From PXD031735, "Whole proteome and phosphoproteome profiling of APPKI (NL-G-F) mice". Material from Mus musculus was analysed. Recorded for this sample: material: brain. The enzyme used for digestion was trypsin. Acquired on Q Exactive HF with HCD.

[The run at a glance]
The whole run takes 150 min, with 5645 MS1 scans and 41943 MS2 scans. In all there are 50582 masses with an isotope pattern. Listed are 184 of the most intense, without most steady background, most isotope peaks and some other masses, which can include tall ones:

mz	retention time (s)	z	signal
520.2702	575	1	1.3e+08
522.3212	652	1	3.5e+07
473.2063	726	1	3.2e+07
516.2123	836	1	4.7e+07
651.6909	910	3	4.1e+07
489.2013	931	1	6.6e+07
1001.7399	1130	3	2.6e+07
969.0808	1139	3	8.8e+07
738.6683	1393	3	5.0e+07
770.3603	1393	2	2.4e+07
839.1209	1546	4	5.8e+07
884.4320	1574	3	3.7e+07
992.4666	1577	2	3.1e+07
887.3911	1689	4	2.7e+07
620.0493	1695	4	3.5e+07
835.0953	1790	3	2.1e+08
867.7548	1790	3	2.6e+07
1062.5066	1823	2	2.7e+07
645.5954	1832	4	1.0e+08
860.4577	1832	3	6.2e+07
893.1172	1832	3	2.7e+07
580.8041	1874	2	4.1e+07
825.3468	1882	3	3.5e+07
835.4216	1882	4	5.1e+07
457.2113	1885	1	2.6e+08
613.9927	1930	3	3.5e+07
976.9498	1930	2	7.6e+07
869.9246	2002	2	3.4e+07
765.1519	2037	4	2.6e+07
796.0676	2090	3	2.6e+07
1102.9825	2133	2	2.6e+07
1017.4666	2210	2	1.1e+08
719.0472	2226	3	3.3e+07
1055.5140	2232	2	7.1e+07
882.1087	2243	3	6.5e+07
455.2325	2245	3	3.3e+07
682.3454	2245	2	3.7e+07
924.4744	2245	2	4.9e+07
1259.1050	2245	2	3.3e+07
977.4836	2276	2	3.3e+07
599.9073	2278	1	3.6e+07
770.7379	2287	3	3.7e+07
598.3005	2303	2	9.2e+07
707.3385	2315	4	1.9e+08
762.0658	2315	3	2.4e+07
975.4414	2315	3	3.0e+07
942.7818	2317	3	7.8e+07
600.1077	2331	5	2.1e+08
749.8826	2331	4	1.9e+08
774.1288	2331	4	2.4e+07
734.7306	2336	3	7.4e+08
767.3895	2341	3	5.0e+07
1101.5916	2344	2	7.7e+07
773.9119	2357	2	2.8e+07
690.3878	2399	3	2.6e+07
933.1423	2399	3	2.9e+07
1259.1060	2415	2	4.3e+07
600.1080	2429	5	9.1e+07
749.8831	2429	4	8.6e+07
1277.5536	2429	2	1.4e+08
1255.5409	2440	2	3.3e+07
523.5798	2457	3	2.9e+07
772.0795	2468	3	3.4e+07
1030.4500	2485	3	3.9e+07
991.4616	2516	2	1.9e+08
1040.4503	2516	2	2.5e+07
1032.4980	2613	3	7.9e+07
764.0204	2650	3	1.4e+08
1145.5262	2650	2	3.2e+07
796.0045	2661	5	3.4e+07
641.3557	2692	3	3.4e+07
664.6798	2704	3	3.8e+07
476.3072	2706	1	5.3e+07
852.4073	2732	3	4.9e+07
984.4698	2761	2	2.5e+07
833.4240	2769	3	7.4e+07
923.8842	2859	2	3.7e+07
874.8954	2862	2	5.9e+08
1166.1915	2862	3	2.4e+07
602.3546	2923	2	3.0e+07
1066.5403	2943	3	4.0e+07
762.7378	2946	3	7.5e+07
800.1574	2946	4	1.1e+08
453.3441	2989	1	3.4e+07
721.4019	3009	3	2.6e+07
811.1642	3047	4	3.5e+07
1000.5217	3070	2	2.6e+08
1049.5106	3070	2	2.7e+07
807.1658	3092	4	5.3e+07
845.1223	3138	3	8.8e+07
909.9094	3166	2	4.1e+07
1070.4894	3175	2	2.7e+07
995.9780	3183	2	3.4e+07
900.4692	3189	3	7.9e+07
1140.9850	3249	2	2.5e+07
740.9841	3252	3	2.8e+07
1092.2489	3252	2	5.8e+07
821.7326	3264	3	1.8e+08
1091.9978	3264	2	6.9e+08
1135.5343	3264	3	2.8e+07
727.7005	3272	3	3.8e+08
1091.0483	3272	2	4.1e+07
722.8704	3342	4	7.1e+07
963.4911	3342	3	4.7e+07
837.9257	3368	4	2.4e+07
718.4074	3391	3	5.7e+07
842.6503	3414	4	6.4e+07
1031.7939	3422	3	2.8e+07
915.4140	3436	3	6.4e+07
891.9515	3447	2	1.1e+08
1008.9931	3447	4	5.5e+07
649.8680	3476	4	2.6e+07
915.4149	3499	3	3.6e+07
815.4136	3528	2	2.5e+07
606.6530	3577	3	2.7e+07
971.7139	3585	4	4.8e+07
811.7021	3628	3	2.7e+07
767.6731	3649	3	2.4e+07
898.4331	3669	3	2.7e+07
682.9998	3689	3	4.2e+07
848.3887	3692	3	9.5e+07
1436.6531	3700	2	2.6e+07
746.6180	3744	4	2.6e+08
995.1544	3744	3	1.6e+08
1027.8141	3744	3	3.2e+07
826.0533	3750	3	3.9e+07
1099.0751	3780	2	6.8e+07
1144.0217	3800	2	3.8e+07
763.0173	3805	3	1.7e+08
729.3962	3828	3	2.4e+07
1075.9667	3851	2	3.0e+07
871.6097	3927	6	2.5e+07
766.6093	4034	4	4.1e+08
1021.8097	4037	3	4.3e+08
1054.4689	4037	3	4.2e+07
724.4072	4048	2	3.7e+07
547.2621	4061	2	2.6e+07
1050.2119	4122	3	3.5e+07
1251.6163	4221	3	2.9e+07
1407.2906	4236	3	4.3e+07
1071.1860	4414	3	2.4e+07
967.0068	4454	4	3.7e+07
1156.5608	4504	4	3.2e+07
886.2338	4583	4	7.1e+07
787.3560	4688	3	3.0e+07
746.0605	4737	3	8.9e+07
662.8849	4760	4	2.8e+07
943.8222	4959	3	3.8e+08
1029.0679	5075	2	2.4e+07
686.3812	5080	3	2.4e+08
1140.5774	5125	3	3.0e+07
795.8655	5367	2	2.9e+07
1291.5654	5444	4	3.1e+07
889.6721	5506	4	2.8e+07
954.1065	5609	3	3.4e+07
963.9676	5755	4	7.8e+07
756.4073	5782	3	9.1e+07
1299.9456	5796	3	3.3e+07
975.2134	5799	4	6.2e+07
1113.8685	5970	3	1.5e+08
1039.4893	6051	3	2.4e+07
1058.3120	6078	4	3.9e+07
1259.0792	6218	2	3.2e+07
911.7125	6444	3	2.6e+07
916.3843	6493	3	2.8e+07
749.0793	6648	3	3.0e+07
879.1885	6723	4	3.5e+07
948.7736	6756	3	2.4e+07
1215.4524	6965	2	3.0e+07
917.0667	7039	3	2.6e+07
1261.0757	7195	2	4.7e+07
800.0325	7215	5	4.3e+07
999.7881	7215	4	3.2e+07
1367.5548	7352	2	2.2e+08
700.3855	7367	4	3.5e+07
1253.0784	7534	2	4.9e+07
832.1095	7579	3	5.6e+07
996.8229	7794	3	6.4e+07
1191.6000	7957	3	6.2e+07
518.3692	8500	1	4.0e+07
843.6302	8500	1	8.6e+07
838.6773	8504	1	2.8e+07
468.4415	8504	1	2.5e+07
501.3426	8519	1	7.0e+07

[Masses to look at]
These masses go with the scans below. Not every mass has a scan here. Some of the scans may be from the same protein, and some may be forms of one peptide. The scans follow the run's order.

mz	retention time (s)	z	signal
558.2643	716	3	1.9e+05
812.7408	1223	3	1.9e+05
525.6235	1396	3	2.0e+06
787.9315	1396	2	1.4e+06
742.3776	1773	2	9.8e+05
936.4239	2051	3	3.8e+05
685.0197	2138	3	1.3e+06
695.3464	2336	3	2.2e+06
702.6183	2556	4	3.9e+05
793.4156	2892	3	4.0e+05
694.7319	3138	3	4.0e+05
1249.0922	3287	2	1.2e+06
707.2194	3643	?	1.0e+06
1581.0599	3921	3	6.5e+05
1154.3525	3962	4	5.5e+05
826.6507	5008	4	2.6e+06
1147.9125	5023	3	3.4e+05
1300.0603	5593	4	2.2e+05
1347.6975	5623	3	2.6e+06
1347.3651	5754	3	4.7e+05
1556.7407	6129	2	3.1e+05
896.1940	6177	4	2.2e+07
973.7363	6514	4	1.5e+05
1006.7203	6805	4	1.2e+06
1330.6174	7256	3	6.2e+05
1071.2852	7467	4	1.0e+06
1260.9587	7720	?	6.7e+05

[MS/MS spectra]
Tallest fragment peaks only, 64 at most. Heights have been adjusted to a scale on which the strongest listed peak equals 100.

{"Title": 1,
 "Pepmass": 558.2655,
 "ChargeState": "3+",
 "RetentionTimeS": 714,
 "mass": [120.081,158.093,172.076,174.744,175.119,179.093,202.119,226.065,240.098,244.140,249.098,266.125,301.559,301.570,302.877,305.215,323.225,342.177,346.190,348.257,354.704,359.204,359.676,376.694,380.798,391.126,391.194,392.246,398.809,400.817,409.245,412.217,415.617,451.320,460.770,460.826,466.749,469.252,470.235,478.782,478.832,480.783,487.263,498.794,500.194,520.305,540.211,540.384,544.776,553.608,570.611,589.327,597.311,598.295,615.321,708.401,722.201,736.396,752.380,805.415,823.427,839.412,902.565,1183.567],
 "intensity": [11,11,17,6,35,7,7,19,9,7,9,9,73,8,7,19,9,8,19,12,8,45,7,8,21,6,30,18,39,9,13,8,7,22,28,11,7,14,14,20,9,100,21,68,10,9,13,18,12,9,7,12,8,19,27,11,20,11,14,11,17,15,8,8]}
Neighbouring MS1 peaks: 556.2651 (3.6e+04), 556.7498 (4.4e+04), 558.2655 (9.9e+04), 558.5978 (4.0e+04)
Best candidate: (tmtpro)-SQS(ph)FSHQQPSR [99%]
Source protein: Trafficking protein particle complex subunit 14 (Trappc14, Q3UTZ3)
Interpreted peaks: 175.12 [y1]; 359.20 [y3]; 487.26 [y4]; 615.32 [y5]; 752.38 [y6]; 376.69 [y6 2+]; 839.41 [y7]; 392.25 [b1]; 520.31 [b2]; 158.09 [y1-NH3]; 244.14 [y2-H2O]; 342.18 [y3-NH3]; 469.25 [y4-H2O]; 470.24 [y4-NH3]; 597.31 [y5-H2O]; 598.30 [y5-NH3]; 1183.57 [y10-H3PO4]; 589.33 [b3-H3PO4]; 736.40 [b4-H3PO4]; 823.43 [b5-H3PO4]; 544.78 [b7-H3PO4 2+]; 120.08 [immonium F]; 305.22 [tag ion]

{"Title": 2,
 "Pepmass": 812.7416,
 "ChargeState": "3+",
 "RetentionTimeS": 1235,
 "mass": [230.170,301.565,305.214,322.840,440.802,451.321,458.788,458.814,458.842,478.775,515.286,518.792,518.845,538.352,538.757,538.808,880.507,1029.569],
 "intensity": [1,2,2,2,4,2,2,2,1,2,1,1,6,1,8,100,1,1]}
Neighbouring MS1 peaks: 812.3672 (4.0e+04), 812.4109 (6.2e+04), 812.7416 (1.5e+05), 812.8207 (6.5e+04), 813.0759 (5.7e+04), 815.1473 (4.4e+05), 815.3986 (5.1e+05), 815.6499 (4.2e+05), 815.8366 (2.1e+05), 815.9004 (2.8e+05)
Best candidate: (tmtpro)-VQRPEDASGGSS(ph)PSGTSK(tmtpro) selected as M+1 [60%]; else (tmtpro)-VQRPEDASGGS(ph)SPSGTSK(tmtpro) selected as M+1 [15%]; else (tmtpro)-VQRPEDAS(ph)GGSSPSGTSK(tmtpro) selected as M+1 [10%]
The doubt is over which residue is modified.
Source protein: Ena/VASP-like protein (Evl, P70429)
Interpreted peaks for the leading candidate: 451.32 [y1]; 538.35 [y2]; 880.51 [y6]; 1029.57 [b6]; 515.29 [b6 2+]; 305.21 [tag ion]

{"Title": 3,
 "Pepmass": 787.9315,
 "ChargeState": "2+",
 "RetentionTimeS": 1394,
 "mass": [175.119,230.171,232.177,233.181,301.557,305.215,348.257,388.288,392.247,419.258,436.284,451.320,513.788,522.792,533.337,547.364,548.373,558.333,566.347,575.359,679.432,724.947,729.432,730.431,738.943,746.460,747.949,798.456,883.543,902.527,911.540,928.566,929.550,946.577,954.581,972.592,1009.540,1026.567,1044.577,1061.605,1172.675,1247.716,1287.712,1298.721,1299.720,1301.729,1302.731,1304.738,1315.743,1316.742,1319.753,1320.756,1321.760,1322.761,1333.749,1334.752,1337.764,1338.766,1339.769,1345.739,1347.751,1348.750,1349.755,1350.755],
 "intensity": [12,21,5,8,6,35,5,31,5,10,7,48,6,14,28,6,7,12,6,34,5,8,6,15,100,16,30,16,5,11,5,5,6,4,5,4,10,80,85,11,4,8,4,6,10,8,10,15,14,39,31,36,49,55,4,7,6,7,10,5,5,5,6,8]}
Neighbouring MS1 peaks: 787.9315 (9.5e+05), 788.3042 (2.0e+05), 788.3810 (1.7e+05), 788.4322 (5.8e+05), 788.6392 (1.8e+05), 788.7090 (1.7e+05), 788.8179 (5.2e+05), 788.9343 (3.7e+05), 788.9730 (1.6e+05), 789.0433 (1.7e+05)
Best candidate: (tmtpro)-NRPGS(ph)LDK(tmtpro) [99%]
Source protein: Sickle tail protein (Skt, A2AQ25)
Interpreted peaks: 451.32 [y1]; 566.35 [y2]; 679.43 [y3]; 419.26 [b1]; 575.36 [b2]; 729.43 [b4]; 902.53 [y6-H3PO4]; 558.33 [b2-NH3]; 798.46 [b5-H3PO4]; 911.54 [b6-H3PO4]; 1026.57 [b7-H3PO4]; 513.79 [b7-H3PO4 2+]; 547.36 [a2]; 738.94 [precursor-H3PO4 2+]; 305.22 [tag ion]

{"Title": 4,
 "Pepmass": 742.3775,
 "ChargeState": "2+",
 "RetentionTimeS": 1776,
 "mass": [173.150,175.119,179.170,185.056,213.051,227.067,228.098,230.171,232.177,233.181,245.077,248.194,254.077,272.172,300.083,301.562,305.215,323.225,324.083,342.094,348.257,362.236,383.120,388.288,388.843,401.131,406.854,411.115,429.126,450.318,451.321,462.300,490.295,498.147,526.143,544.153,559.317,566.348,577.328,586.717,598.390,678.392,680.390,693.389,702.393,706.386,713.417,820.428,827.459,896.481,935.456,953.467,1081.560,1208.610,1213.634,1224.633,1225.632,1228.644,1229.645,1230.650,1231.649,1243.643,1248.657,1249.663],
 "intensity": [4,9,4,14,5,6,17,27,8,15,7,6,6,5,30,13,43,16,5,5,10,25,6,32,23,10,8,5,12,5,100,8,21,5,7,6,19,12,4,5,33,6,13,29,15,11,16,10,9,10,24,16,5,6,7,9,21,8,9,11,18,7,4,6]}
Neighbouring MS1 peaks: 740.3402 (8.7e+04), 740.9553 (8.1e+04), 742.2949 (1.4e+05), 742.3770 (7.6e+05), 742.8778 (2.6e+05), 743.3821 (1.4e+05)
Best candidate: (tmtpro)-GQS(ph)FNDK(tmtpro) [99%]
Source protein: Isoform 3 of Disks large homolog 1 (Dlg1, Q811D0-3)
Interpreted peaks: 451.32 [y1]; 566.35 [y2]; 680.39 [y3]; 827.46 [y4]; 362.24 [b1]; 490.30 [b2]; 896.48 [y5-H3PO4]; 559.32 [b3-H3PO4]; 706.39 [b4-H3PO4]; 820.43 [b5-H3PO4]; 935.46 [b6-H3PO4]; 462.30 [a2]; 693.39 [precursor-H3PO4 2+]; 305.22 [tag ion]

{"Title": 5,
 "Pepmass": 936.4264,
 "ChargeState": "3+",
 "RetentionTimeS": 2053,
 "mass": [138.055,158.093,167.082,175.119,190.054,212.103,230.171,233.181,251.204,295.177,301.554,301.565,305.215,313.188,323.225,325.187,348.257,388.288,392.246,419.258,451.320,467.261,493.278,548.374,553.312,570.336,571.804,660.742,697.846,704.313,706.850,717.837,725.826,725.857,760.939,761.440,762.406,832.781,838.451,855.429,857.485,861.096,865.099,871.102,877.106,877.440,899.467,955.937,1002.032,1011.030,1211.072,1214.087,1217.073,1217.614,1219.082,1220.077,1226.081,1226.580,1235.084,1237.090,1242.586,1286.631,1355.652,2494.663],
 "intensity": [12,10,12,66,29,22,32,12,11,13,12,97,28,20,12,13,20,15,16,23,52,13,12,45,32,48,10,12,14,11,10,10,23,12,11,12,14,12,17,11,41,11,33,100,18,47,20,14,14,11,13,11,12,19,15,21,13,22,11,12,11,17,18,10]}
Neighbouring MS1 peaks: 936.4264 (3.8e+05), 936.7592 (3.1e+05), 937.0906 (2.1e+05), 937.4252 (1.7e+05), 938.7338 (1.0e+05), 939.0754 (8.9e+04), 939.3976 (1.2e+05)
Best candidate: (tmtpro)-NTQGGHSRNS(ph)S(ph)GSSESSLPNLAR [50%]; else (tmtpro)-NTQGGHSRNS(ph)SGSS(ph)ESSLPNLAR [20%]; else (tmtpro)-NTQGGHSRNS(ph)SGS(ph)SESSLPNLAR [10%]
The doubt is over which residue is modified.
Source protein: AP2-associated protein kinase 1 (Aak1, Q3UHJ0), if the peptide is right
Interpreted peaks for the leading candidate: 175.12 [y1]; 570.34 [y5]; 857.49 [y8]; 1217.61 [y12]; 419.26 [b1]; 762.41 [b5]; 899.47 [b6]; 571.80 [b8 2+]; 158.09 [y1-NH3]; 553.31 [y5-NH3]; 1286.63 [y13-H3PO4]; 325.19 [int LPN]; 305.22 [tag ion]

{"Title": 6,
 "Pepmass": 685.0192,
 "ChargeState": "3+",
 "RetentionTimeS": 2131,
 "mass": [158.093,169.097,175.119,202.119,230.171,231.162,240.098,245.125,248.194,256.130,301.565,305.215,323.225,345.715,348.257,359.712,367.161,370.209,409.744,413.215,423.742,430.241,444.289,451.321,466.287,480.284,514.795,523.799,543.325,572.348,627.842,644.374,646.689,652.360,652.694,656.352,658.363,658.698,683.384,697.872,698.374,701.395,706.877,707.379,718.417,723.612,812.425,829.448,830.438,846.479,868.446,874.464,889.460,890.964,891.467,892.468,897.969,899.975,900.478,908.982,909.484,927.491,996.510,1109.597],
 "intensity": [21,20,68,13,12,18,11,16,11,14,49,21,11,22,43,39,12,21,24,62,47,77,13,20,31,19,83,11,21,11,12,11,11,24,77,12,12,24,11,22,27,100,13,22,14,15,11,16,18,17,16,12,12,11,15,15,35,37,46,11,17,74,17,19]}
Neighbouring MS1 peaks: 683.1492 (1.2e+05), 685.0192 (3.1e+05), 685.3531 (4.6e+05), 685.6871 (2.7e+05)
Best candidate: (tmtpro)-RQEQLS(ph)PEGTLPASR [99%]
Source protein: Sickle tail protein (Skt, A2AQ25)
Interpreted peaks: 175.12 [y1]; 430.24 [y4]; 543.33 [y5]; 644.37 [y6]; 701.40 [y7]; 830.44 [y8]; 927.49 [y9]; 231.16 [b1 2+]; 718.42 [b3]; 359.71 [b3 2+]; 846.48 [b4]; 423.74 [b4 2+]; 480.28 [b5 2+]; 158.09 [y1-NH3]; 245.13 [y2-NH3]; 413.22 [y4-NH3]; 683.38 [y7-H2O]; 812.43 [y8-H2O]; 909.48 [y9-H2O]; 996.51 [y10-H3PO4]; 1109.60 [y11-H3PO4]; 572.35 [b2-NH3]; 829.45 [b4-NH3]; 514.80 [b6-H3PO4 2+]; 627.84 [b8-H3PO4 2+]; 656.35 [b9-H3PO4 2+]; 706.88 [b10-H3PO4 2+]; 652.36 [precursor-H3PO4 3+]; 169.10 [int PA]; 256.13 [int PAS]; 305.22 [tag ion]; 707.38 [b10-H3PO4 2+ isotope]

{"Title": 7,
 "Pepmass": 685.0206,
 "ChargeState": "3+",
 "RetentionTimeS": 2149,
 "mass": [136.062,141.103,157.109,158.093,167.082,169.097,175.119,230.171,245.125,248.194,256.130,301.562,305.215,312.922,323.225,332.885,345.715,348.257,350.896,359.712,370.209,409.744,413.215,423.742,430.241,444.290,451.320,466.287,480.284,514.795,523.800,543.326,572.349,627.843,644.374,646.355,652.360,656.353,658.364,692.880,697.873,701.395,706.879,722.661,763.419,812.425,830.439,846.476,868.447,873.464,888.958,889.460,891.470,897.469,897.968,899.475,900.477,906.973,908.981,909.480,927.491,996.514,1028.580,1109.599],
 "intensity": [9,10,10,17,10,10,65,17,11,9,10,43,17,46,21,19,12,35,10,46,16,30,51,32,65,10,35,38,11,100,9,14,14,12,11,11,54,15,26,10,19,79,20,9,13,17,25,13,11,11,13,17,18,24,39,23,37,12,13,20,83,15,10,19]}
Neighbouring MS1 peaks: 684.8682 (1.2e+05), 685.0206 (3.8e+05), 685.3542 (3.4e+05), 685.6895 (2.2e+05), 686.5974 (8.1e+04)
Same precursor as scan 6 and at about the same time. Shared peaks include that scan's b5 2+, y1, y4, y5, y6, y7, y8 and y9.
Best candidate: (tmtpro)-RQEQLS(ph)PEGTLPASR [99%]
Source protein: Sickle tail protein (Skt, A2AQ25)
Interpreted peaks: 175.12 [y1]; 430.24 [y4]; 543.33 [y5]; 644.37 [y6]; 701.40 [y7]; 830.44 [y8]; 927.49 [y9]; 359.71 [b3 2+]; 846.48 [b4]; 423.74 [b4 2+]; 480.28 [b5 2+]; 157.11 [y1-H2O]; 158.09 [y1-NH3]; 245.13 [y2-NH3]; 413.22 [y4-NH3]; 812.43 [y8-H2O]; 909.48 [y9-H2O]; 996.51 [y10-H3PO4]; 1109.60 [y11-H3PO4]; 572.35 [b2-NH3]; 1028.58 [b6-H3PO4]; 514.80 [b6-H3PO4 2+]; 627.84 [b8-H3PO4 2+]; 656.35 [b9-H3PO4 2+]; 706.88 [b10-H3PO4 2+]; 763.42 [b11-H3PO4 2+]; 652.36 [precursor-H3PO4 3+]; 141.10 [int PA-CO]; 169.10 [int PA]; 256.13 [int PAS]; 305.22 [tag ion]

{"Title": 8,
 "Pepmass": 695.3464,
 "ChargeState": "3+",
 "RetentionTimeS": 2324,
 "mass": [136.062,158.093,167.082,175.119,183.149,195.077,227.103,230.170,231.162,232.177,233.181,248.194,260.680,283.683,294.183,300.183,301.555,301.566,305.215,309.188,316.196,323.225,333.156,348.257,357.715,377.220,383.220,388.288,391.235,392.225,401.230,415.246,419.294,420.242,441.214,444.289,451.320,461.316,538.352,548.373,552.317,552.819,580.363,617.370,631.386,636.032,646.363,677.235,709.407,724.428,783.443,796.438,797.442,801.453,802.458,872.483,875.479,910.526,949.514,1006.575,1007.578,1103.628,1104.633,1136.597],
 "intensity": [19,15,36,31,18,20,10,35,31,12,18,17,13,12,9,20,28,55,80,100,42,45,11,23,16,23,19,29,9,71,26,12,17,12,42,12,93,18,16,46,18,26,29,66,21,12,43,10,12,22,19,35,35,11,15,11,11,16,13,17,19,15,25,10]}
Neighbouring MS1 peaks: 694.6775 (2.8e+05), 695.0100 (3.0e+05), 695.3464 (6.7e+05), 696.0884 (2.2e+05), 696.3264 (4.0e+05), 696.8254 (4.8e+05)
Best candidate: (tmtpro)-RSS(ph)PS(ph)PPLSEEK(tmtpro) selected as M+2 [95%]; else (tmtpro)-RS(ph)SPS(ph)PPLSEEK(tmtpro) selected as M+2 [5%]
The doubt is over which residue is modified.
Source protein: Sorting nexin-11 (Snx11, Q91WL6)
Interpreted peaks for the leading candidate: 451.32 [y1]; 580.36 [y2]; 709.41 [y3]; 796.44 [y4]; 1006.58 [y6]; 1103.63 [y7]; 552.32 [y7 2+]; 461.32 [b1]; 231.16 [b1 2+]; 617.37 [b3-H3PO4]; 309.19 [b3-H3PO4 2+]; 357.72 [b4-H3PO4 2+]; 441.21 [b5-H3PO4 2+]; 305.22 [tag ion]; 552.82 [y7 2+ isotope]; 797.44 [y4 isotope]; 1007.58 [y6 isotope]; 1104.63 [y7 isotope]

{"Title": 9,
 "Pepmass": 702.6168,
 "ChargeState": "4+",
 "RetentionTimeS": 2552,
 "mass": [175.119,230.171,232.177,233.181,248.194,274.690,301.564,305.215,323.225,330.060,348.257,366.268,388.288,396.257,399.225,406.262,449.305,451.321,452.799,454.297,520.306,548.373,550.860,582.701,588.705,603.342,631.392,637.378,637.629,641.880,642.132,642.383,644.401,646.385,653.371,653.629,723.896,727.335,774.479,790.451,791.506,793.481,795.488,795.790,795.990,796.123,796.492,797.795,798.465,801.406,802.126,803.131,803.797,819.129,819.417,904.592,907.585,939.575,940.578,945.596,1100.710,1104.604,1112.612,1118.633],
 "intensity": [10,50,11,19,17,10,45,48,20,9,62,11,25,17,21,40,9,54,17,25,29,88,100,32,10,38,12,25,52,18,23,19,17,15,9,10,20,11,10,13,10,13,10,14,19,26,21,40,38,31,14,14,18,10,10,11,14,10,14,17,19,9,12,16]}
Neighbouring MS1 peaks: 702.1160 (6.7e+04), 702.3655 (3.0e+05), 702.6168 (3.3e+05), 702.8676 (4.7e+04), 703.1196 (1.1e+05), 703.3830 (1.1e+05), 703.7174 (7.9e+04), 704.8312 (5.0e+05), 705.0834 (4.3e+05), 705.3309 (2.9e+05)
Best candidate: (tmtpro)-TNTM(ox)N(deam)GS(ph)K(tmtpro)S(ph)PVISRPK(tmtpro) selected as M+1 [55%]; else (tmtpro)-TNT(ph)M(ox)NGSK(tmtpro)S(ph)PVISRPK(tmtpro) selected as M+2 [5%]
Source protein: Protein enabled homolog (Enah, Q03173), if the peptide is right
Interpreted peaks for the leading candidate: 451.32 [y1]; 548.37 [y2]; 274.69 [y2 2+]; 791.51 [y4]; 396.26 [y4 2+]; 904.59 [y5]; 452.80 [y5 2+]; 1100.71 [y7]; 550.86 [y7 2+]; 406.26 [b1]; 520.31 [b2]; 774.48 [y4-NH3]; 603.34 [b3-H2O]; 819.42 [b5-CH4SO]; 305.22 [tag ion]

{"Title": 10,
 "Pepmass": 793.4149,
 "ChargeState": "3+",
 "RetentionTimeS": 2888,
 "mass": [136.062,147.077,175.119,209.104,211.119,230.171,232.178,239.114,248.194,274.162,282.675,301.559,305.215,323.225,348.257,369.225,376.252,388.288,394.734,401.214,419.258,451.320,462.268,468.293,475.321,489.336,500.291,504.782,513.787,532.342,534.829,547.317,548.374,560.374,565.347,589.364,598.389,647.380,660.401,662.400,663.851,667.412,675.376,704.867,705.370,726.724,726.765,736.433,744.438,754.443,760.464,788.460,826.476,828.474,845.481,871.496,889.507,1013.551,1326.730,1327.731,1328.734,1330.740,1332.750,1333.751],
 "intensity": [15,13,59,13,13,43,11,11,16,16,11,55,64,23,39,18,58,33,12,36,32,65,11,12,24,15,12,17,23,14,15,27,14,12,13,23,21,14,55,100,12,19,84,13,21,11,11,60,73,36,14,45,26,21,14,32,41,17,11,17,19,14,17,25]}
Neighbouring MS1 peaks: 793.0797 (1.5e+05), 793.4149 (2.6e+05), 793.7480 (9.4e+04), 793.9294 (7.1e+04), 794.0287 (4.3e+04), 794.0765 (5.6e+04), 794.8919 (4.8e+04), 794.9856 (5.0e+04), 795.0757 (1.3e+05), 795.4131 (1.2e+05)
Best candidate: (tmtpro)-NQQITHANNTVSS(ph)FK(tmtpro) selected as M+1 [85%]; else (tmtpro)-NQQITHANNTVS(ph)SFK(tmtpro) selected as M+1 [10%]
The doubt is over which residue is modified.
Source protein: Heat shock protein 105 kDa (Hsph1, Q61699)
Interpreted peaks for the leading candidate: 451.32 [y1]; 598.39 [y2]; 419.26 [b1]; 547.32 [b2]; 675.38 [b3]; 788.46 [b4]; 889.51 [b5]; 513.79 [b6 2+]; 667.41 [y3-H3PO4]; 754.44 [y4-H3PO4]; 871.50 [b5-H2O]; 504.78 [b6-H2O 2+]; 704.87 [b10-H2O 2+]; 647.38 [a3]; 760.46 [a4]; 305.22 [tag ion]; 705.37 [b10-H2O 2+ isotope]

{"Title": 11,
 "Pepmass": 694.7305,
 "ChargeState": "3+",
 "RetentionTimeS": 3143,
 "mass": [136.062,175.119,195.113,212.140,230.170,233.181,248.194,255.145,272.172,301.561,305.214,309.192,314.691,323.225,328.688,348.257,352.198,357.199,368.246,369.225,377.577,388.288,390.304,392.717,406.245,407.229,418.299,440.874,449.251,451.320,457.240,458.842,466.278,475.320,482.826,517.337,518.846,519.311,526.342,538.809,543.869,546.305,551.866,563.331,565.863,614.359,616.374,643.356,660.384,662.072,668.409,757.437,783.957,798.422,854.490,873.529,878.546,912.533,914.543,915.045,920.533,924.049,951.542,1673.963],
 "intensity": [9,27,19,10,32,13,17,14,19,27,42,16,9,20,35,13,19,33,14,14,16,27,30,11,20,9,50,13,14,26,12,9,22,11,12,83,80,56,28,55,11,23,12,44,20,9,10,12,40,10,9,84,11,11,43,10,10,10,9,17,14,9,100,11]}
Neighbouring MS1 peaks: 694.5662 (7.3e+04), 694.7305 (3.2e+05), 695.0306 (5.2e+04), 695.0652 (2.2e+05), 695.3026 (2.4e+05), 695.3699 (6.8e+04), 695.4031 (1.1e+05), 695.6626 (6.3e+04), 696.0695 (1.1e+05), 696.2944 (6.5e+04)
Best candidate: (tmtpro)-IGGK(tmtpro)S(ph)PPPPPPPPR [99%]
Source protein: Sickle tail protein (Skt, A2AQ25)
Interpreted peaks: 175.12 [y1]; 272.17 [y2]; 369.23 [y3]; 466.28 [y4]; 563.33 [y5]; 660.38 [y6]; 757.44 [y7]; 854.49 [y8]; 951.54 [y9]; 418.30 [b1]; 475.32 [b2]; 482.83 [b4 2+]; 255.15 [y2-NH3]; 352.20 [y3-NH3]; 449.25 [y4-NH3]; 546.31 [y5-NH3]; 643.36 [y6-NH3]; 783.96 [y13-H3PO4 2+]; 517.34 [b5-H3PO4 2+]; 565.86 [b6-H3PO4 2+]; 390.30 [a1]; 662.07 [precursor-H3PO4 3+]; 195.11 [int PP]; 305.21 [tag ion]

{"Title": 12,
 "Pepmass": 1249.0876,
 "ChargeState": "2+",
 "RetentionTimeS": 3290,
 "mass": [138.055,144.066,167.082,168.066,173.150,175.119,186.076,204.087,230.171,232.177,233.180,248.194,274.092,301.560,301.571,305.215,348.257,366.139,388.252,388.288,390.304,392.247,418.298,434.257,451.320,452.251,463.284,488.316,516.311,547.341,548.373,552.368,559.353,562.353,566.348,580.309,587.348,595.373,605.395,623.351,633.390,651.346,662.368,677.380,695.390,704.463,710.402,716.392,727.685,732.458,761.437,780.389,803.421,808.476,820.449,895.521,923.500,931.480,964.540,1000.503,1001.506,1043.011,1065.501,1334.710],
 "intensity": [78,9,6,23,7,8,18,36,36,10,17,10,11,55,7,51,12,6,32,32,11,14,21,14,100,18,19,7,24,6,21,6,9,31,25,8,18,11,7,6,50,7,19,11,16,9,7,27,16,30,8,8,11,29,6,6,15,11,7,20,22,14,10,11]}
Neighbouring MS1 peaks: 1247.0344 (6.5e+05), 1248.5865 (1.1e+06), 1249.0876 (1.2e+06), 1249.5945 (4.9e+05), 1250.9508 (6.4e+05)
Best candidate: (tmtpro)-M(ox)QAES(ph)Q(deam)SPTNVDLEDK(tmtpro) [75%]; else (tmtpro)-M(ox)QAESQS(ph)PTNVDLEDK(tmtpro) selected as M+1 [5%]; else (tmtpro)-M(ox)QAES(ph)QSPTNVDLEDK(tmtpro) selected as M+1 [5%]
Source protein: 182 kDa tankyrase-1-binding protein (Tnks1bp1, P58871)
Interpreted peaks for the leading candidate: 451.32 [y1]; 566.35 [y2]; 695.39 [y3]; 808.48 [y4]; 923.50 [y5]; 1334.71 [y9]; 452.25 [b1]; 580.31 [b2]; 651.35 [b3]; 780.39 [b4]; 677.38 [y3-H2O]; 516.31 [b2-CH4SO]; 587.35 [b3-CH4SO]; 716.39 [b4-CH4SO]; 623.35 [a3]; 305.22 [tag ion]

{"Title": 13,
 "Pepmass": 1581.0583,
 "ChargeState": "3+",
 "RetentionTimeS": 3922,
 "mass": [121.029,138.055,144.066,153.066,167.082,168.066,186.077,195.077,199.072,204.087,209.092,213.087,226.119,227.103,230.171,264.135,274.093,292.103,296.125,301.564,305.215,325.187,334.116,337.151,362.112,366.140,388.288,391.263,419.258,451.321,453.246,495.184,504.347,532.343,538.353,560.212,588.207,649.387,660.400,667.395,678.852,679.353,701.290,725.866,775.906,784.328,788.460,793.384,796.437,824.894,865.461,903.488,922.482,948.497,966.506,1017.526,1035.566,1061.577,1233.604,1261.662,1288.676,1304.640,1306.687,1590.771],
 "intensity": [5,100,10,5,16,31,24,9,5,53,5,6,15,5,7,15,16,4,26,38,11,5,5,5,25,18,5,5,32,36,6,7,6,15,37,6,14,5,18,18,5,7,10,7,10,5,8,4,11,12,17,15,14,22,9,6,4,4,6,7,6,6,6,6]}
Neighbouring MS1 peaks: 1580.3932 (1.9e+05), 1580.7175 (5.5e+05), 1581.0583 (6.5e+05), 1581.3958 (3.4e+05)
Best candidate: (tmtpro)-NIQQDNSEAGTQPQVQTDGQQTSQSPPS(ph)PELTS(ph)EESK(tmtpro) selected as M+2 [30%]; else (tmtpro)-NIQQDNSEAGTQPQVQTDGQQTSQS(ph)PPSPELTS(ph)EESK(tmtpro) selected as M+2 [30%]; else (tmtpro)-NIQQDNSEAGTQPQVQTDGQQTS(ph)QSPPSPELTS(ph)EESK(tmtpro) selected as M+2 [10%]; else (tmtpro)-NIQQDNSEAGTQPQVQTDGQQT(ph)SQSPPSPELTS(ph)EESK(tmtpro) selected as M+2 [5%]
The doubt is over which residue is modified.
Source protein: Heat shock protein 105 kDa (Hsph1, Q61699), if the peptide is right
Interpreted peaks for the leading candidate: 451.32 [y1]; 538.35 [y2]; 667.40 [y3]; 796.44 [y4]; 419.26 [b1]; 532.34 [b2]; 660.40 [b3]; 788.46 [b4]; 903.49 [b5]; 1017.53 [b6]; 1233.60 [b8]; 1304.64 [b9]; 1590.77 [b12]; 649.39 [y3-H2O]; 865.46 [y5-H3PO4]; 966.51 [y6-H3PO4]; 391.26 [a1]; 504.35 [a2]; 325.19 [int PQV]; 362.11 [int PPS(ph)]; 453.25 [int QPQV]; 588.21 [int PPS(ph)PE]; 701.29 [int PPS(ph)PEL]; 305.22 [tag ion]

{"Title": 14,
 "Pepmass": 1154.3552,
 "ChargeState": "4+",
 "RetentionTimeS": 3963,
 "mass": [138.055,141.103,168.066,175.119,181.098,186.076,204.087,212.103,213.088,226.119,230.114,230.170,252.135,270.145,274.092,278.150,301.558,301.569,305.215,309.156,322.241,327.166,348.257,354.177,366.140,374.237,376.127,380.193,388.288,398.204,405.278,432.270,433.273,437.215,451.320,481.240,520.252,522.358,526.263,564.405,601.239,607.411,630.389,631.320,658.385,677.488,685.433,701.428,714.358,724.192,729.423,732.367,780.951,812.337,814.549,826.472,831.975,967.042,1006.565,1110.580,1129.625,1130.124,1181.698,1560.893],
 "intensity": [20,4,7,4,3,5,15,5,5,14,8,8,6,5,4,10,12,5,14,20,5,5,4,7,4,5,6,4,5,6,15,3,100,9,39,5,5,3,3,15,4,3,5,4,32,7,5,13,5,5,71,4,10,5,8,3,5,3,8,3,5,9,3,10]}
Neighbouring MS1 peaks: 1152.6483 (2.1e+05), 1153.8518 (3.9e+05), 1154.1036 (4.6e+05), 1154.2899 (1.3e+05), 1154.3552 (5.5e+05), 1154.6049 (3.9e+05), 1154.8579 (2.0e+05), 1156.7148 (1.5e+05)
Best candidate: (tmtpro)-QPQAPPT(ph)PQQTPATQTQGLPTQAQATPQHQQQHLLK(tmtpro) selected as M+2 [50%]; else (tmtpro)-QPQAPPTPQQT(ph)PATQTQGLPTQAQATPQHQQQHLLK(tmtpro) selected as M+2 [20%]
The doubt is over which residue is modified.
Source protein: AP2-associated protein kinase 1 (Aak1, Q3UHJ0), if the peptide is right
Interpreted peaks for the leading candidate: 451.32 [y1]; 564.41 [y2]; 677.49 [y3]; 814.55 [y4]; 1560.89 [y10]; 780.95 [y10 2+]; 1129.63 [y17 2+]; 433.27 [b1]; 658.39 [b3]; 729.42 [b4]; 826.47 [b5]; 1181.70 [y7-NH3]; 1006.57 [b7-H3PO4]; 405.28 [a1]; 630.39 [a3]; 701.43 [a4]; 212.10 [int QT-H2O]; 226.12 [int PQ]; 230.11 [int QT]; 252.14 [int TPA-H2O]; 270.15 [int TPA]; 309.16 [int QTP-H2O]; 327.17 [int QTP]; 354.18 [int PQQ]; 376.13 [int PPT(ph)]; 398.20 [int QTPA]; 526.26 [int PTQAQ]; 601.24 [int PPT(ph)PQ]; 305.22 [tag ion]; 1130.12 [y17 2+ isotope]

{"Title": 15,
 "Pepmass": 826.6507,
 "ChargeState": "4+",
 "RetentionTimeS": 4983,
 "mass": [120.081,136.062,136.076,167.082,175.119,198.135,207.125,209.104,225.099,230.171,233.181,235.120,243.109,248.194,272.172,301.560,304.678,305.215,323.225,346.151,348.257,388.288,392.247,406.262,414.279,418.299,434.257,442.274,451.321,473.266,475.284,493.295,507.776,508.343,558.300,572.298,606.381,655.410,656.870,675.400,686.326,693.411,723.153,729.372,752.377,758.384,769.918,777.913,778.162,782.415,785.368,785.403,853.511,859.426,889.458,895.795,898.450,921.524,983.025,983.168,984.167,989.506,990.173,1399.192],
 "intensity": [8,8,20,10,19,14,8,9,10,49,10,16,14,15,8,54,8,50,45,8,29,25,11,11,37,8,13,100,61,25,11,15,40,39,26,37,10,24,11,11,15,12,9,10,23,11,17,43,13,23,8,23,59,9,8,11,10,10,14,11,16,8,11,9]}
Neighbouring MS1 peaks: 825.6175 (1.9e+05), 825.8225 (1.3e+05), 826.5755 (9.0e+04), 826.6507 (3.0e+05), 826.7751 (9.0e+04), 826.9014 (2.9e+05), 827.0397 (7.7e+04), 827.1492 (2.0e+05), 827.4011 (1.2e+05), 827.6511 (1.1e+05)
Best candidate: (tmtpro)-HPSYRS(ph)EPSLEPESFRS(ph)PTFGK(tmtpro) [80%]; else (tmtpro)-HPSYRS(ph)EPSLEPES(ph)FRSPTFGK(tmtpro) [10%]
The doubt is over which residue is modified.
Source protein: Palmitoyltransferase ZDHHC5 (Zdhhc5, Q8VDZ4)
Interpreted peaks for the leading candidate: 451.32 [y1]; 508.34 [y2]; 655.41 [y3]; 853.51 [y5]; 442.27 [b1]; 473.27 [b5 2+]; 656.87 [y9-H3PO4 2+]; 769.92 [y11-H3PO4 2+]; 983.03 [y15-H3PO4 2+]; 304.68 [b3-H2O 2+]; 507.78 [b6-H3PO4 2+]; 572.30 [b7-H3PO4 2+]; 785.40 [b11-H3PO4 2+]; 898.45 [b13-H3PO4 2+]; 414.28 [a1]; 120.08 [immonium F]; 136.08 [immonium Y]; 305.22 [tag ion]

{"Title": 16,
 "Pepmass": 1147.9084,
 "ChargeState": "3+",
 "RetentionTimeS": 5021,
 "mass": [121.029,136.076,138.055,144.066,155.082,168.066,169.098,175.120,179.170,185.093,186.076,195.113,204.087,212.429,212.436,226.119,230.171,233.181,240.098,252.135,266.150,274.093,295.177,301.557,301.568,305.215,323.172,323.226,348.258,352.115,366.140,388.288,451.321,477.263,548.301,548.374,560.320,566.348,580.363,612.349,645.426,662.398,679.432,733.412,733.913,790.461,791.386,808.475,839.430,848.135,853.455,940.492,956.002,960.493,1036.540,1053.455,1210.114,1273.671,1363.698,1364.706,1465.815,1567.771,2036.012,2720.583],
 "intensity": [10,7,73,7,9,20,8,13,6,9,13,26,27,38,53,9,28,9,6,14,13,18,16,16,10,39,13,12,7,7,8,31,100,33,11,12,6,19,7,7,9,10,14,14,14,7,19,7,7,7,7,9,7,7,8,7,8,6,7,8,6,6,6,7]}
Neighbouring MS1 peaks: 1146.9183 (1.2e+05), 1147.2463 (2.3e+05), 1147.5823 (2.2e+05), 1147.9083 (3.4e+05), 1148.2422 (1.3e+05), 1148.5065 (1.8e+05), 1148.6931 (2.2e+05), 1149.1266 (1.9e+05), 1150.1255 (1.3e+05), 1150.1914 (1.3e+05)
Best candidate: (tmtpro)-GDAAGDK(tmtpro)LELSEDS(ph)PNSEQELDK(tmtpro) selected as M+2 [70%]; else (tmtpro)-GDAAGDK(tmtpro)LELS(ph)EDSPNSEQELDK(tmtpro) selected as M+2 [15%]
The doubt is over which residue is modified.
Source protein: Sickle tail protein (Skt, A2AQ25)
Interpreted peaks for the leading candidate: 451.32 [y1]; 566.35 [y2]; 679.43 [y3]; 808.48 [y4]; 1363.70 [y9]; 477.26 [b2]; 548.30 [b3]; 791.39 [b6]; 612.35 [b7 2+]; 1465.82 [b9]; 733.41 [b9 2+]; 790.46 [y4-H2O]; 305.22 [tag ion]; 733.91 [b9 2+ isotope]; 1364.71 [y9 isotope]

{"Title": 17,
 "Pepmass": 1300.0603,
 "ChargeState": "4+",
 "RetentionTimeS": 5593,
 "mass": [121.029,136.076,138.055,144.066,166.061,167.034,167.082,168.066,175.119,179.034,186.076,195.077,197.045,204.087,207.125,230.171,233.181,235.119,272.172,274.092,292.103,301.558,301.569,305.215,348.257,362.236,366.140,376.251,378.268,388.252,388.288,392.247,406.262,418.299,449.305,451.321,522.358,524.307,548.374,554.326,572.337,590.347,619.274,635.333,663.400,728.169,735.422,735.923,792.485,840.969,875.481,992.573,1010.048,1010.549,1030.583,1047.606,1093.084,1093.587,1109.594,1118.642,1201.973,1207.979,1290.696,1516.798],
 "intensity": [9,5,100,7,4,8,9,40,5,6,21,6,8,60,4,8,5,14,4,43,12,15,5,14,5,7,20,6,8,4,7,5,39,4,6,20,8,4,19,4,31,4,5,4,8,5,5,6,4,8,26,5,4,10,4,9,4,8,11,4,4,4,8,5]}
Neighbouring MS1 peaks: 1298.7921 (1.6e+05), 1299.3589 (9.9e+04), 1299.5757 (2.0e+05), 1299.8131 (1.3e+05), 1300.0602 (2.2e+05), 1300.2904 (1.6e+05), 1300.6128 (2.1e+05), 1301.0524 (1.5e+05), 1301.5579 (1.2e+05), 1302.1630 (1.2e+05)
Best candidate: not identified

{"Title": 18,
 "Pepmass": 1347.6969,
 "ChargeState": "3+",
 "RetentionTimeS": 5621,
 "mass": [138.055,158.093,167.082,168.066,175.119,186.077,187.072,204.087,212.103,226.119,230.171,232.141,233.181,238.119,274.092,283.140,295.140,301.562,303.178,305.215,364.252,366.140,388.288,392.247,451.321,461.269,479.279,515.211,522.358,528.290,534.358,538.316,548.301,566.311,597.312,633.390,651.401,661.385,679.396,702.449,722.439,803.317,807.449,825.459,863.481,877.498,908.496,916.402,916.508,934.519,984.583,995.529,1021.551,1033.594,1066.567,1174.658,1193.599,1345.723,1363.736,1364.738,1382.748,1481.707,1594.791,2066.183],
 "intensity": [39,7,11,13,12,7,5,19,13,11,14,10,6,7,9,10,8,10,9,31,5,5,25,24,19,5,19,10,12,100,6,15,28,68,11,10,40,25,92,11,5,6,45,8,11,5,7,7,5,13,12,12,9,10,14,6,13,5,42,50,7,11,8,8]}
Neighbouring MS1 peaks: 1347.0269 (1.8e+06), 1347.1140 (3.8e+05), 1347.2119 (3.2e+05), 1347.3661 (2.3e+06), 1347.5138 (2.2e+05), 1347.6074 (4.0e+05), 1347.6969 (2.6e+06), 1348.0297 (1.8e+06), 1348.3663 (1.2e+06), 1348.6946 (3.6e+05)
Best candidate: (tmtpro)-SSSLPSASGDSSNLPNAPATK(tmtpro)PSIASTPLS(ph)PQAGR selected as M+2 [80%]; else (tmtpro)-SSSLPSASGDSSNLPNAPATK(tmtpro)PSIAST(ph)PLSPQAGR selected as M+2 [15%]
The doubt is over which residue is modified.
Source protein: Sickle tail protein (Skt, A2AQ25)
Interpreted peaks for the leading candidate: 175.12 [y1]; 232.14 [y2]; 303.18 [y3]; 528.29 [y5]; 392.25 [b1]; 479.28 [b2]; 566.31 [b3]; 679.40 [b4]; 863.48 [b6]; 934.52 [b7]; 1021.55 [b8]; 1193.60 [b10]; 1481.71 [b13]; 1594.79 [b14]; 158.09 [y1-NH3]; 597.31 [y6-H3PO4]; 807.45 [y8-H3PO4]; 908.50 [y9-H3PO4]; 995.53 [y10-H3PO4]; 1066.57 [y11-H3PO4]; 1363.74 [y14-H3PO4]; 461.27 [b2-H2O]; 548.30 [b3-H2O]; 661.39 [b4-H2O]; 916.51 [b7-H2O]; 364.25 [a1]; 538.32 [a3]; 651.40 [a4]; 212.10 [int PN]; 226.12 [int PQ]; 283.14 [int PNA]; 515.21 [int PSASGD]; 534.36 [int TK(tmtpro)]; 702.45 [int PATK(tmtpro)]; 305.22 [tag ion]; 1364.74 [y14-H3PO4 isotope]

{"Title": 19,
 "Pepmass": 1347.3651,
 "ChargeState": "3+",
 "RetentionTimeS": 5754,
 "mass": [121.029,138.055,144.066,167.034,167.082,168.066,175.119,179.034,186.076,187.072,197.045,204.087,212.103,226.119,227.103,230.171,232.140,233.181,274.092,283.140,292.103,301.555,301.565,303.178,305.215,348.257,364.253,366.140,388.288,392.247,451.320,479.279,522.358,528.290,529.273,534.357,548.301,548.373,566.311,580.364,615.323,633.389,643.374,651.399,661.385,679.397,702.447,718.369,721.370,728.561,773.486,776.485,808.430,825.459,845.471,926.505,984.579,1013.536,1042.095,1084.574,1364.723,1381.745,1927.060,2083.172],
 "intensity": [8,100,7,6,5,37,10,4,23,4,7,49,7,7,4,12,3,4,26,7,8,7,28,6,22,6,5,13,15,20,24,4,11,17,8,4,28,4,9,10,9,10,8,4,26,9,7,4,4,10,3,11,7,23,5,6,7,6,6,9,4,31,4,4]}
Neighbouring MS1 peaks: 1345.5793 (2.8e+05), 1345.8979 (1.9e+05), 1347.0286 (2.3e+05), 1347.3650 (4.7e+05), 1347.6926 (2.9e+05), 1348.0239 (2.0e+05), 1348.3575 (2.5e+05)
Best candidate: (tmtpro)-SSSLPS(ph)ASGDSSNLPNAPATK(tmtpro)PSIASTPLSPQAGR selected as M+1 [55%]; else (tmtpro)-SSSLPSAS(ph)GDSSNLPNAPATK(tmtpro)PSIASTPLSPQAGR selected as M+1 [20%]; else (tmtpro)-SSSLPSASGDS(ph)SNLPNAPATK(tmtpro)PSIASTPLSPQAGR selected as M+1 [10%]
The doubt is over which residue is modified.
Source protein: Sickle tail protein (Skt, A2AQ25)
Interpreted peaks for the leading candidate: 175.12 [y1]; 232.14 [y2]; 303.18 [y3]; 528.29 [y5]; 615.32 [y6]; 825.46 [y8]; 926.51 [y9]; 1013.54 [y10]; 1084.57 [y11]; 1381.75 [y14]; 2083.17 [y18]; 1042.10 [y18 2+]; 392.25 [b1]; 479.28 [b2]; 566.31 [b3]; 679.40 [b4]; 808.43 [y8-NH3]; 1364.72 [y14-NH3]; 548.30 [b3-H2O]; 661.39 [b4-H2O]; 845.47 [b6-H3PO4]; 364.25 [a1]; 651.40 [a4]; 283.14 [int PNA]; 702.45 [int PATK(tmtpro)]; 305.22 [tag ion]

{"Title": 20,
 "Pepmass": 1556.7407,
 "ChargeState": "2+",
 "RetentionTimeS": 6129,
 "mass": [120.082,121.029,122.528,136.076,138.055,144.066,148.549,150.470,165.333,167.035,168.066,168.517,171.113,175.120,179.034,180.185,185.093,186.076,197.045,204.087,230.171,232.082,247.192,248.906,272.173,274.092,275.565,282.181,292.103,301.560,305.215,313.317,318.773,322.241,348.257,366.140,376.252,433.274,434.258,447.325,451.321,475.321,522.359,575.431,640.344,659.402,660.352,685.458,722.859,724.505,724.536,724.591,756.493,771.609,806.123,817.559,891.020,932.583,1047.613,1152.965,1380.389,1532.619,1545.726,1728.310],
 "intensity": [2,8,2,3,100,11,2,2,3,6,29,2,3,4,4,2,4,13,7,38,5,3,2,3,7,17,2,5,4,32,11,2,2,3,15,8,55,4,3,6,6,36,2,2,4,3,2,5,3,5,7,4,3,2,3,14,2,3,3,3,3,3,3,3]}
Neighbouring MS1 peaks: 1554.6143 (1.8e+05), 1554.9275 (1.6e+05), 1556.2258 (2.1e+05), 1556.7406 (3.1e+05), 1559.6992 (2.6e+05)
Best candidate: (tmtpro)-AVPIAVADEGES(ph)ES(ph)EDDDLK(tmtpro)PR selected as M+2 [85%]
Source protein: Ubiquitin carboxyl-terminal hydrolase 20 (Usp20, Q8C6M1)
Interpreted peaks: 175.12 [y1]; 272.17 [y2]; 817.56 [y4]; 932.58 [y5]; 1047.61 [y6]; 376.25 [b1]; 475.32 [b2]; 685.46 [b4]; 756.49 [b5]; 348.26 [a1]; 447.33 [a2]; 282.18 [int PIA]; 305.22 [tag ion]

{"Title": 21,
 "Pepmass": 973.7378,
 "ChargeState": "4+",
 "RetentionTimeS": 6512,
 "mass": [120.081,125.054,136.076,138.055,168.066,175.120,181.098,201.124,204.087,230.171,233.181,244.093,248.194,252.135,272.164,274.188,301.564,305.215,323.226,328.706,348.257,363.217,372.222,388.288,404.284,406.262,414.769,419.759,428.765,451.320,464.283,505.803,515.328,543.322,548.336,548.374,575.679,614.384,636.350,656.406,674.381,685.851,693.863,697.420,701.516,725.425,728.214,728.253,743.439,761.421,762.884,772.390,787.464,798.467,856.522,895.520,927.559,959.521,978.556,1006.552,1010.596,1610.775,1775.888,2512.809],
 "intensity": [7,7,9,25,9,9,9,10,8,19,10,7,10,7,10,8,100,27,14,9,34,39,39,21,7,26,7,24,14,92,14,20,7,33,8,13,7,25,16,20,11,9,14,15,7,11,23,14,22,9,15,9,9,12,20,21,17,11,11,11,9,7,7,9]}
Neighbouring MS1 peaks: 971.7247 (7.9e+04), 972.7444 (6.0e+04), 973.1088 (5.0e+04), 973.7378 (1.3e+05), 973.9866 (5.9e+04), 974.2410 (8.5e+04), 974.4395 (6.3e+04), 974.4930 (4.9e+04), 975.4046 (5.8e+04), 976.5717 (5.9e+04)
Best candidate: (tmtpro)-THLSLATNEDSSLLGK(tmtpro)DS(ph)PPT(ph)PTM(ox)YK(tmtpro) [35%]; else (tmtpro)-THLSLATNEDSS(ph)LLGK(tmtpro)DS(ph)PPTPTM(ox)YK(tmtpro) [15%]; else (tmtpro)-THLSLATNEDS(ph)SLLGK(tmtpro)DS(ph)PPTPTM(ox)YK(tmtpro) [15%]; else (tmtpro)-THLSLATNEDSS(ph)LLGK(tmtpro)DSPPT(ph)PTM(ox)YK(tmtpro) [5%]
The doubt is over which residue is modified.
Source protein: Palmitoyltransferase ZDHHC5 (Zdhhc5, Q8VDZ4), if the peptide is right
Interpreted peaks for the leading candidate: 451.32 [y1]; 614.38 [y2]; 761.42 [y3]; 959.52 [y5]; 406.26 [b1]; 543.32 [b2]; 272.16 [b2 2+]; 656.41 [b3]; 328.71 [b3 2+]; 743.44 [b4]; 372.22 [b4 2+]; 856.52 [b5]; 428.77 [b5 2+]; 927.56 [b6]; 464.28 [b6 2+]; 636.35 [b9 2+]; 693.86 [b10 2+]; 697.42 [y3-CH4SO]; 798.47 [y4-CH4SO]; 895.52 [y5-CH4SO]; 725.43 [b4-H2O]; 363.22 [b4-H2O 2+]; 419.76 [b5-H2O 2+]; 1010.60 [b7-H2O]; 505.80 [b7-H2O 2+]; 515.33 [a2]; 201.12 [int LS]; 244.09 [int NE]; 548.34 [int K(tmtpro)D]; 136.08 [immonium Y]; 305.22 [tag ion]

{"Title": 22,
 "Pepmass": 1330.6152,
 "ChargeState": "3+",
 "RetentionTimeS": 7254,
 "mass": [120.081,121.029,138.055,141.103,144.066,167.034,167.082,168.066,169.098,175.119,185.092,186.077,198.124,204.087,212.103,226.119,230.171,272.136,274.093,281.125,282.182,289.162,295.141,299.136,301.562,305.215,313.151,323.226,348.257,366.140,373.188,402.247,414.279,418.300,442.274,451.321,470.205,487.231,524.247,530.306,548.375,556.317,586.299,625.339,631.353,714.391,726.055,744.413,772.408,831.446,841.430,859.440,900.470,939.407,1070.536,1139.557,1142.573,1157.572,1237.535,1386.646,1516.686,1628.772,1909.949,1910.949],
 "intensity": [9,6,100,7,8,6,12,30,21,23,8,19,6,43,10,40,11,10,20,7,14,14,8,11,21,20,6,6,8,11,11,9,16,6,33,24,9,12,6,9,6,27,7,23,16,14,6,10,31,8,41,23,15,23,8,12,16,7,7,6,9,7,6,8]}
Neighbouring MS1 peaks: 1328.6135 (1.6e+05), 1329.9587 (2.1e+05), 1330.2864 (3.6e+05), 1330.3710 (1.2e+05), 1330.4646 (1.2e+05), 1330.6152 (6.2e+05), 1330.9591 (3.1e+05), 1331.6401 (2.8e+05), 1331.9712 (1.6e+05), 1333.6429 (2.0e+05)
Best candidate: (tmtpro)-HNS(ph)FSPNSPQFNVSSPALLEEDNQWM(ox)TQINR selected as M+2 [30%]; else (tmtpro)-HNSFS(ph)PNSPQFNVSSPALLEEDNQWM(ox)TQINR selected as M+2 [20%]; else (tmtpro)-HNS(ph)FSPNSPQFNVSSPALLEEDN(deam)QWM(ox)TQINR selected as M+1 [15%]; else (tmtpro)-HNS(ph)FSPNSPQFN(deam)VSSPALLEEDNQWM(ox)TQINR selected as M+1 [10%]
Source protein: N-terminal EF-hand calcium-binding protein 1 (Necab1, Q8BG18), if the peptide is right
Interpreted peaks for the leading candidate: 175.12 [y1]; 289.16 [y2]; 402.25 [y3]; 530.31 [y4]; 631.35 [y5]; 442.27 [b1]; 556.32 [b2]; 272.14 [y2-NH3]; 714.39 [y6-CH4SO]; 900.47 [y7-CH4SO]; 1142.57 [y9-CH4SO]; 1386.65 [y11-CH4SO]; 1628.77 [y13-CH4SO]; 1909.95 [y16-CH4SO]; 625.34 [b3-H3PO4]; 772.41 [b4-H3PO4]; 859.44 [b5-H3PO4]; 939.41 [b5-H2O]; 470.21 [b5-H2O 2+]; 1070.54 [b7-H3PO4]; 1157.57 [b8-H3PO4]; 1237.54 [b8-H2O]; 414.28 [a1]; 281.13 [int SPN-H2O]; 282.18 [int PAL]; 295.14 [int SPQ-H2O]; 299.14 [int SPN]; 313.15 [int SPQ]; 373.19 [int PQF]; 487.23 [int PQFN]; 524.25 [int PNSPQ]; 586.30 [int PQFNV]; 120.08 [immonium F]; 305.22 [tag ion]; 1910.95 [y16-CH4SO isotope]

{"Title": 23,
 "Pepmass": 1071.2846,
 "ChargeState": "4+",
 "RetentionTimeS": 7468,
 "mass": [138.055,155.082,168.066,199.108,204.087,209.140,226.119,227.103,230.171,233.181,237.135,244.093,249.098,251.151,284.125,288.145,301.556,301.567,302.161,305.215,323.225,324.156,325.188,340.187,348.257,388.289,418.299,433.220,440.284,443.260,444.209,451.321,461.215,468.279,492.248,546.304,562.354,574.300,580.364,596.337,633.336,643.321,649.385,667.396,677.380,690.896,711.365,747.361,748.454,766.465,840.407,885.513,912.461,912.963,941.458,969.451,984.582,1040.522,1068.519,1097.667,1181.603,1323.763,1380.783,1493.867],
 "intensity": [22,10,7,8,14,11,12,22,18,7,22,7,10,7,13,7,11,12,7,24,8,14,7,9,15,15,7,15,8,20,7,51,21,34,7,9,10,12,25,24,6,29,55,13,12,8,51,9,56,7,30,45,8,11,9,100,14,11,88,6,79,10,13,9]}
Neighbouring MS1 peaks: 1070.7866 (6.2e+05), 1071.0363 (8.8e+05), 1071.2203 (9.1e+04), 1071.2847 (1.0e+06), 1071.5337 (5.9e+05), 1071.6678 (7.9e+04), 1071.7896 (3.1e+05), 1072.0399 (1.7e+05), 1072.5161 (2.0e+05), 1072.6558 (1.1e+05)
Best candidate: (tmtpro)-YQDEEVLPPEHIS(ph)PQVTNEVLGPELVHVS(ph)EK(tmtpro) selected as M+2 [90%]; else (tmtpro)-YQDEEVLPPEHIS(ph)PQVTN(deam)EVLGPELVHVS(ph)EK(tmtpro) selected as M+1 [5%]
Deamidation and a 13C precursor both add about 1 Da.
Source protein: Isoform 3 of Disks large homolog 1 (Dlg1, Q811D0-3) (or a close relative)
Interpreted peaks for the leading candidate: 451.32 [y1]; 580.36 [y2]; 747.36 [y3]; 492.25 [y5 2+]; 468.28 [b1]; 596.34 [b2]; 711.37 [b3]; 840.41 [b4]; 969.45 [b5]; 1068.52 [b6]; 1181.60 [b7]; 562.35 [y2-H2O]; 649.39 [y3-H3PO4]; 748.45 [y4-H3PO4]; 885.51 [y5-H3PO4]; 443.26 [y5-H3PO4 2+]; 984.58 [y6-H3PO4]; 1097.67 [y7-H3PO4]; 1323.76 [y9-H3PO4]; 1380.78 [y10-H3PO4]; 690.90 [y10-H3PO4 2+]; 1493.87 [y11-H3PO4]; 912.46 [b13-H3PO4 2+]; 440.28 [a1]; 941.46 [a5]; 1040.52 [a6]; 155.08 [int GP]; 199.11 [int PE-CO]; 209.14 [int VH-CO]; 226.12 [int PQ]; 227.10 [int PE]; 237.14 [int VH]; 244.09 [int QD]; 251.15 [int HI]; 284.13 [int GPE]; 324.16 [int PPE]; 325.19 [int PQV]; 340.19 [int PEL]; 444.21 [int VTNE]; 461.22 [int PPEH]; 574.30 [int PPEHI]; 305.22 [tag ion]; 912.96 [b13-H3PO4 2+ isotope]

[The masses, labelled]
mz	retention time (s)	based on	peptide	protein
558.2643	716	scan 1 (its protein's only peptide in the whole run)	(tmtpro)-SQS(ph)FSHQQPSR	Trappc14 (rests on one peptide)
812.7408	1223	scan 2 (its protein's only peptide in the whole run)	(tmtpro)-VQRPEDASGGSS(ph)PSGTSK(tmtpro) selected as M+1 (site uncertain)	Evl (rests on one peptide)
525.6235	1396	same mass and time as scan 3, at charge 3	(tmtpro)-NRPGS(ph)LDK(tmtpro)	Skt
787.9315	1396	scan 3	(tmtpro)-NRPGS(ph)LDK(tmtpro)	Skt
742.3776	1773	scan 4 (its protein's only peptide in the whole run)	(tmtpro)-GQS(ph)FNDK(tmtpro)	Dlg1 (rests on one peptide)
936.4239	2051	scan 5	(tmtpro)-NTQGGHSRNS(ph)S(ph)GSSESSLPNLAR (only a guess)	Aak1, if the peptide is right
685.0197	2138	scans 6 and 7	(tmtpro)-RQEQLS(ph)PEGTLPASR	Skt
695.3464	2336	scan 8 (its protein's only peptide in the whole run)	(tmtpro)-RSS(ph)PS(ph)PPLSEEK(tmtpro) selected as M+2 (site uncertain)	Snx11 (rests on one peptide)
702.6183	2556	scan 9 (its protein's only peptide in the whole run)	(tmtpro)-TNTM(ox)N(deam)GS(ph)K(tmtpro)S(ph)PVISRPK(tmtpro) selected as M+1 (uncertain)	Enah, if the peptide is right (rests on one peptide)
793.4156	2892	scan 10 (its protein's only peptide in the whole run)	(tmtpro)-NQQITHANNTVSS(ph)FK(tmtpro) selected as M+1 (site uncertain)	Hsph1 (rests on one peptide)
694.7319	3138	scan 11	(tmtpro)-IGGK(tmtpro)S(ph)PPPPPPPPR	Skt
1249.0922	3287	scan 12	(tmtpro)-M(ox)QAES(ph)Q(deam)SPTNVDLEDK(tmtpro) (modification uncertain)	Tnks1bp1
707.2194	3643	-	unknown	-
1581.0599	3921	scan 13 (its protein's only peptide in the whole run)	(tmtpro)-NIQQDNSEAGTQPQVQTDGQQTSQSPPS(ph)PELTS(ph)EESK(tmtpro) selected as M+2 (only a guess)	Hsph1, if the peptide is right (rests on one peptide)
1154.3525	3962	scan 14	(tmtpro)-QPQAPPT(ph)PQQTPATQTQGLPTQAQATPQHQQQHLLK(tmtpro) selected as M+2 (only a guess)	Aak1, if the peptide is right
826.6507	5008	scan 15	(tmtpro)-HPSYRS(ph)EPSLEPESFRS(ph)PTFGK(tmtpro) (site uncertain)	Zdhhc5
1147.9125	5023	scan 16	(tmtpro)-GDAAGDK(tmtpro)LELSEDS(ph)PNSEQELDK(tmtpro) selected as M+2 (site uncertain)	Skt
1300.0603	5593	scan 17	unknown	-
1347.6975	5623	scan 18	(tmtpro)-SSSLPSASGDSSNLPNAPATK(tmtpro)PSIASTPLS(ph)PQAGR selected as M+2 (site uncertain)	Skt
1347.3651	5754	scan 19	(tmtpro)-SSSLPS(ph)ASGDSSNLPNAPATK(tmtpro)PSIASTPLSPQAGR selected as M+1 (site uncertain)	Skt
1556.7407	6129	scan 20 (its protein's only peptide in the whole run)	(tmtpro)-AVPIAVADEGES(ph)ES(ph)EDDDLK(tmtpro)PR selected as M+2	Usp20 (rests on one peptide)
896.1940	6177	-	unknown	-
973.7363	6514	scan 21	(tmtpro)-THLSLATNEDSSLLGK(tmtpro)DS(ph)PPT(ph)PTM(ox)YK(tmtpro) (only a guess)	Zdhhc5, if the peptide is right
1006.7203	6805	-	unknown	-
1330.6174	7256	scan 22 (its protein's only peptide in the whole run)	(tmtpro)-HNS(ph)FSPNSPQFNVSSPALLEEDNQWM(ox)TQINR selected as M+2 (only a guess)	Necab1, if the peptide is right (rests on one peptide)
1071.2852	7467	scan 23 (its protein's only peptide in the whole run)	(tmtpro)-YQDEEVLPPEHIS(ph)PQVTNEVLGPELVHVS(ph)EK(tmtpro) selected as M+2	Dlg1 (or a close relative) (rests on one peptide)
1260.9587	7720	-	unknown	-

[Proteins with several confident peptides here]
- Scans 3, 6, 7, 11, 16, 18 and 19: 5 peptides of Sickle tail protein (Skt, A2AQ25). These scans cover residues 1022-1058, 1642-1656, 1758-1765 and 1814-1848 of its 1946 residues.
- Scans 4 and 23: 2 peptides of Isoform 3 of Disks large homolog 1 (Dlg1, Q811D0-3). These scans cover residues 110-140 and 669-675 of its 927 residues. 1 of the peptides could also come from a close relative.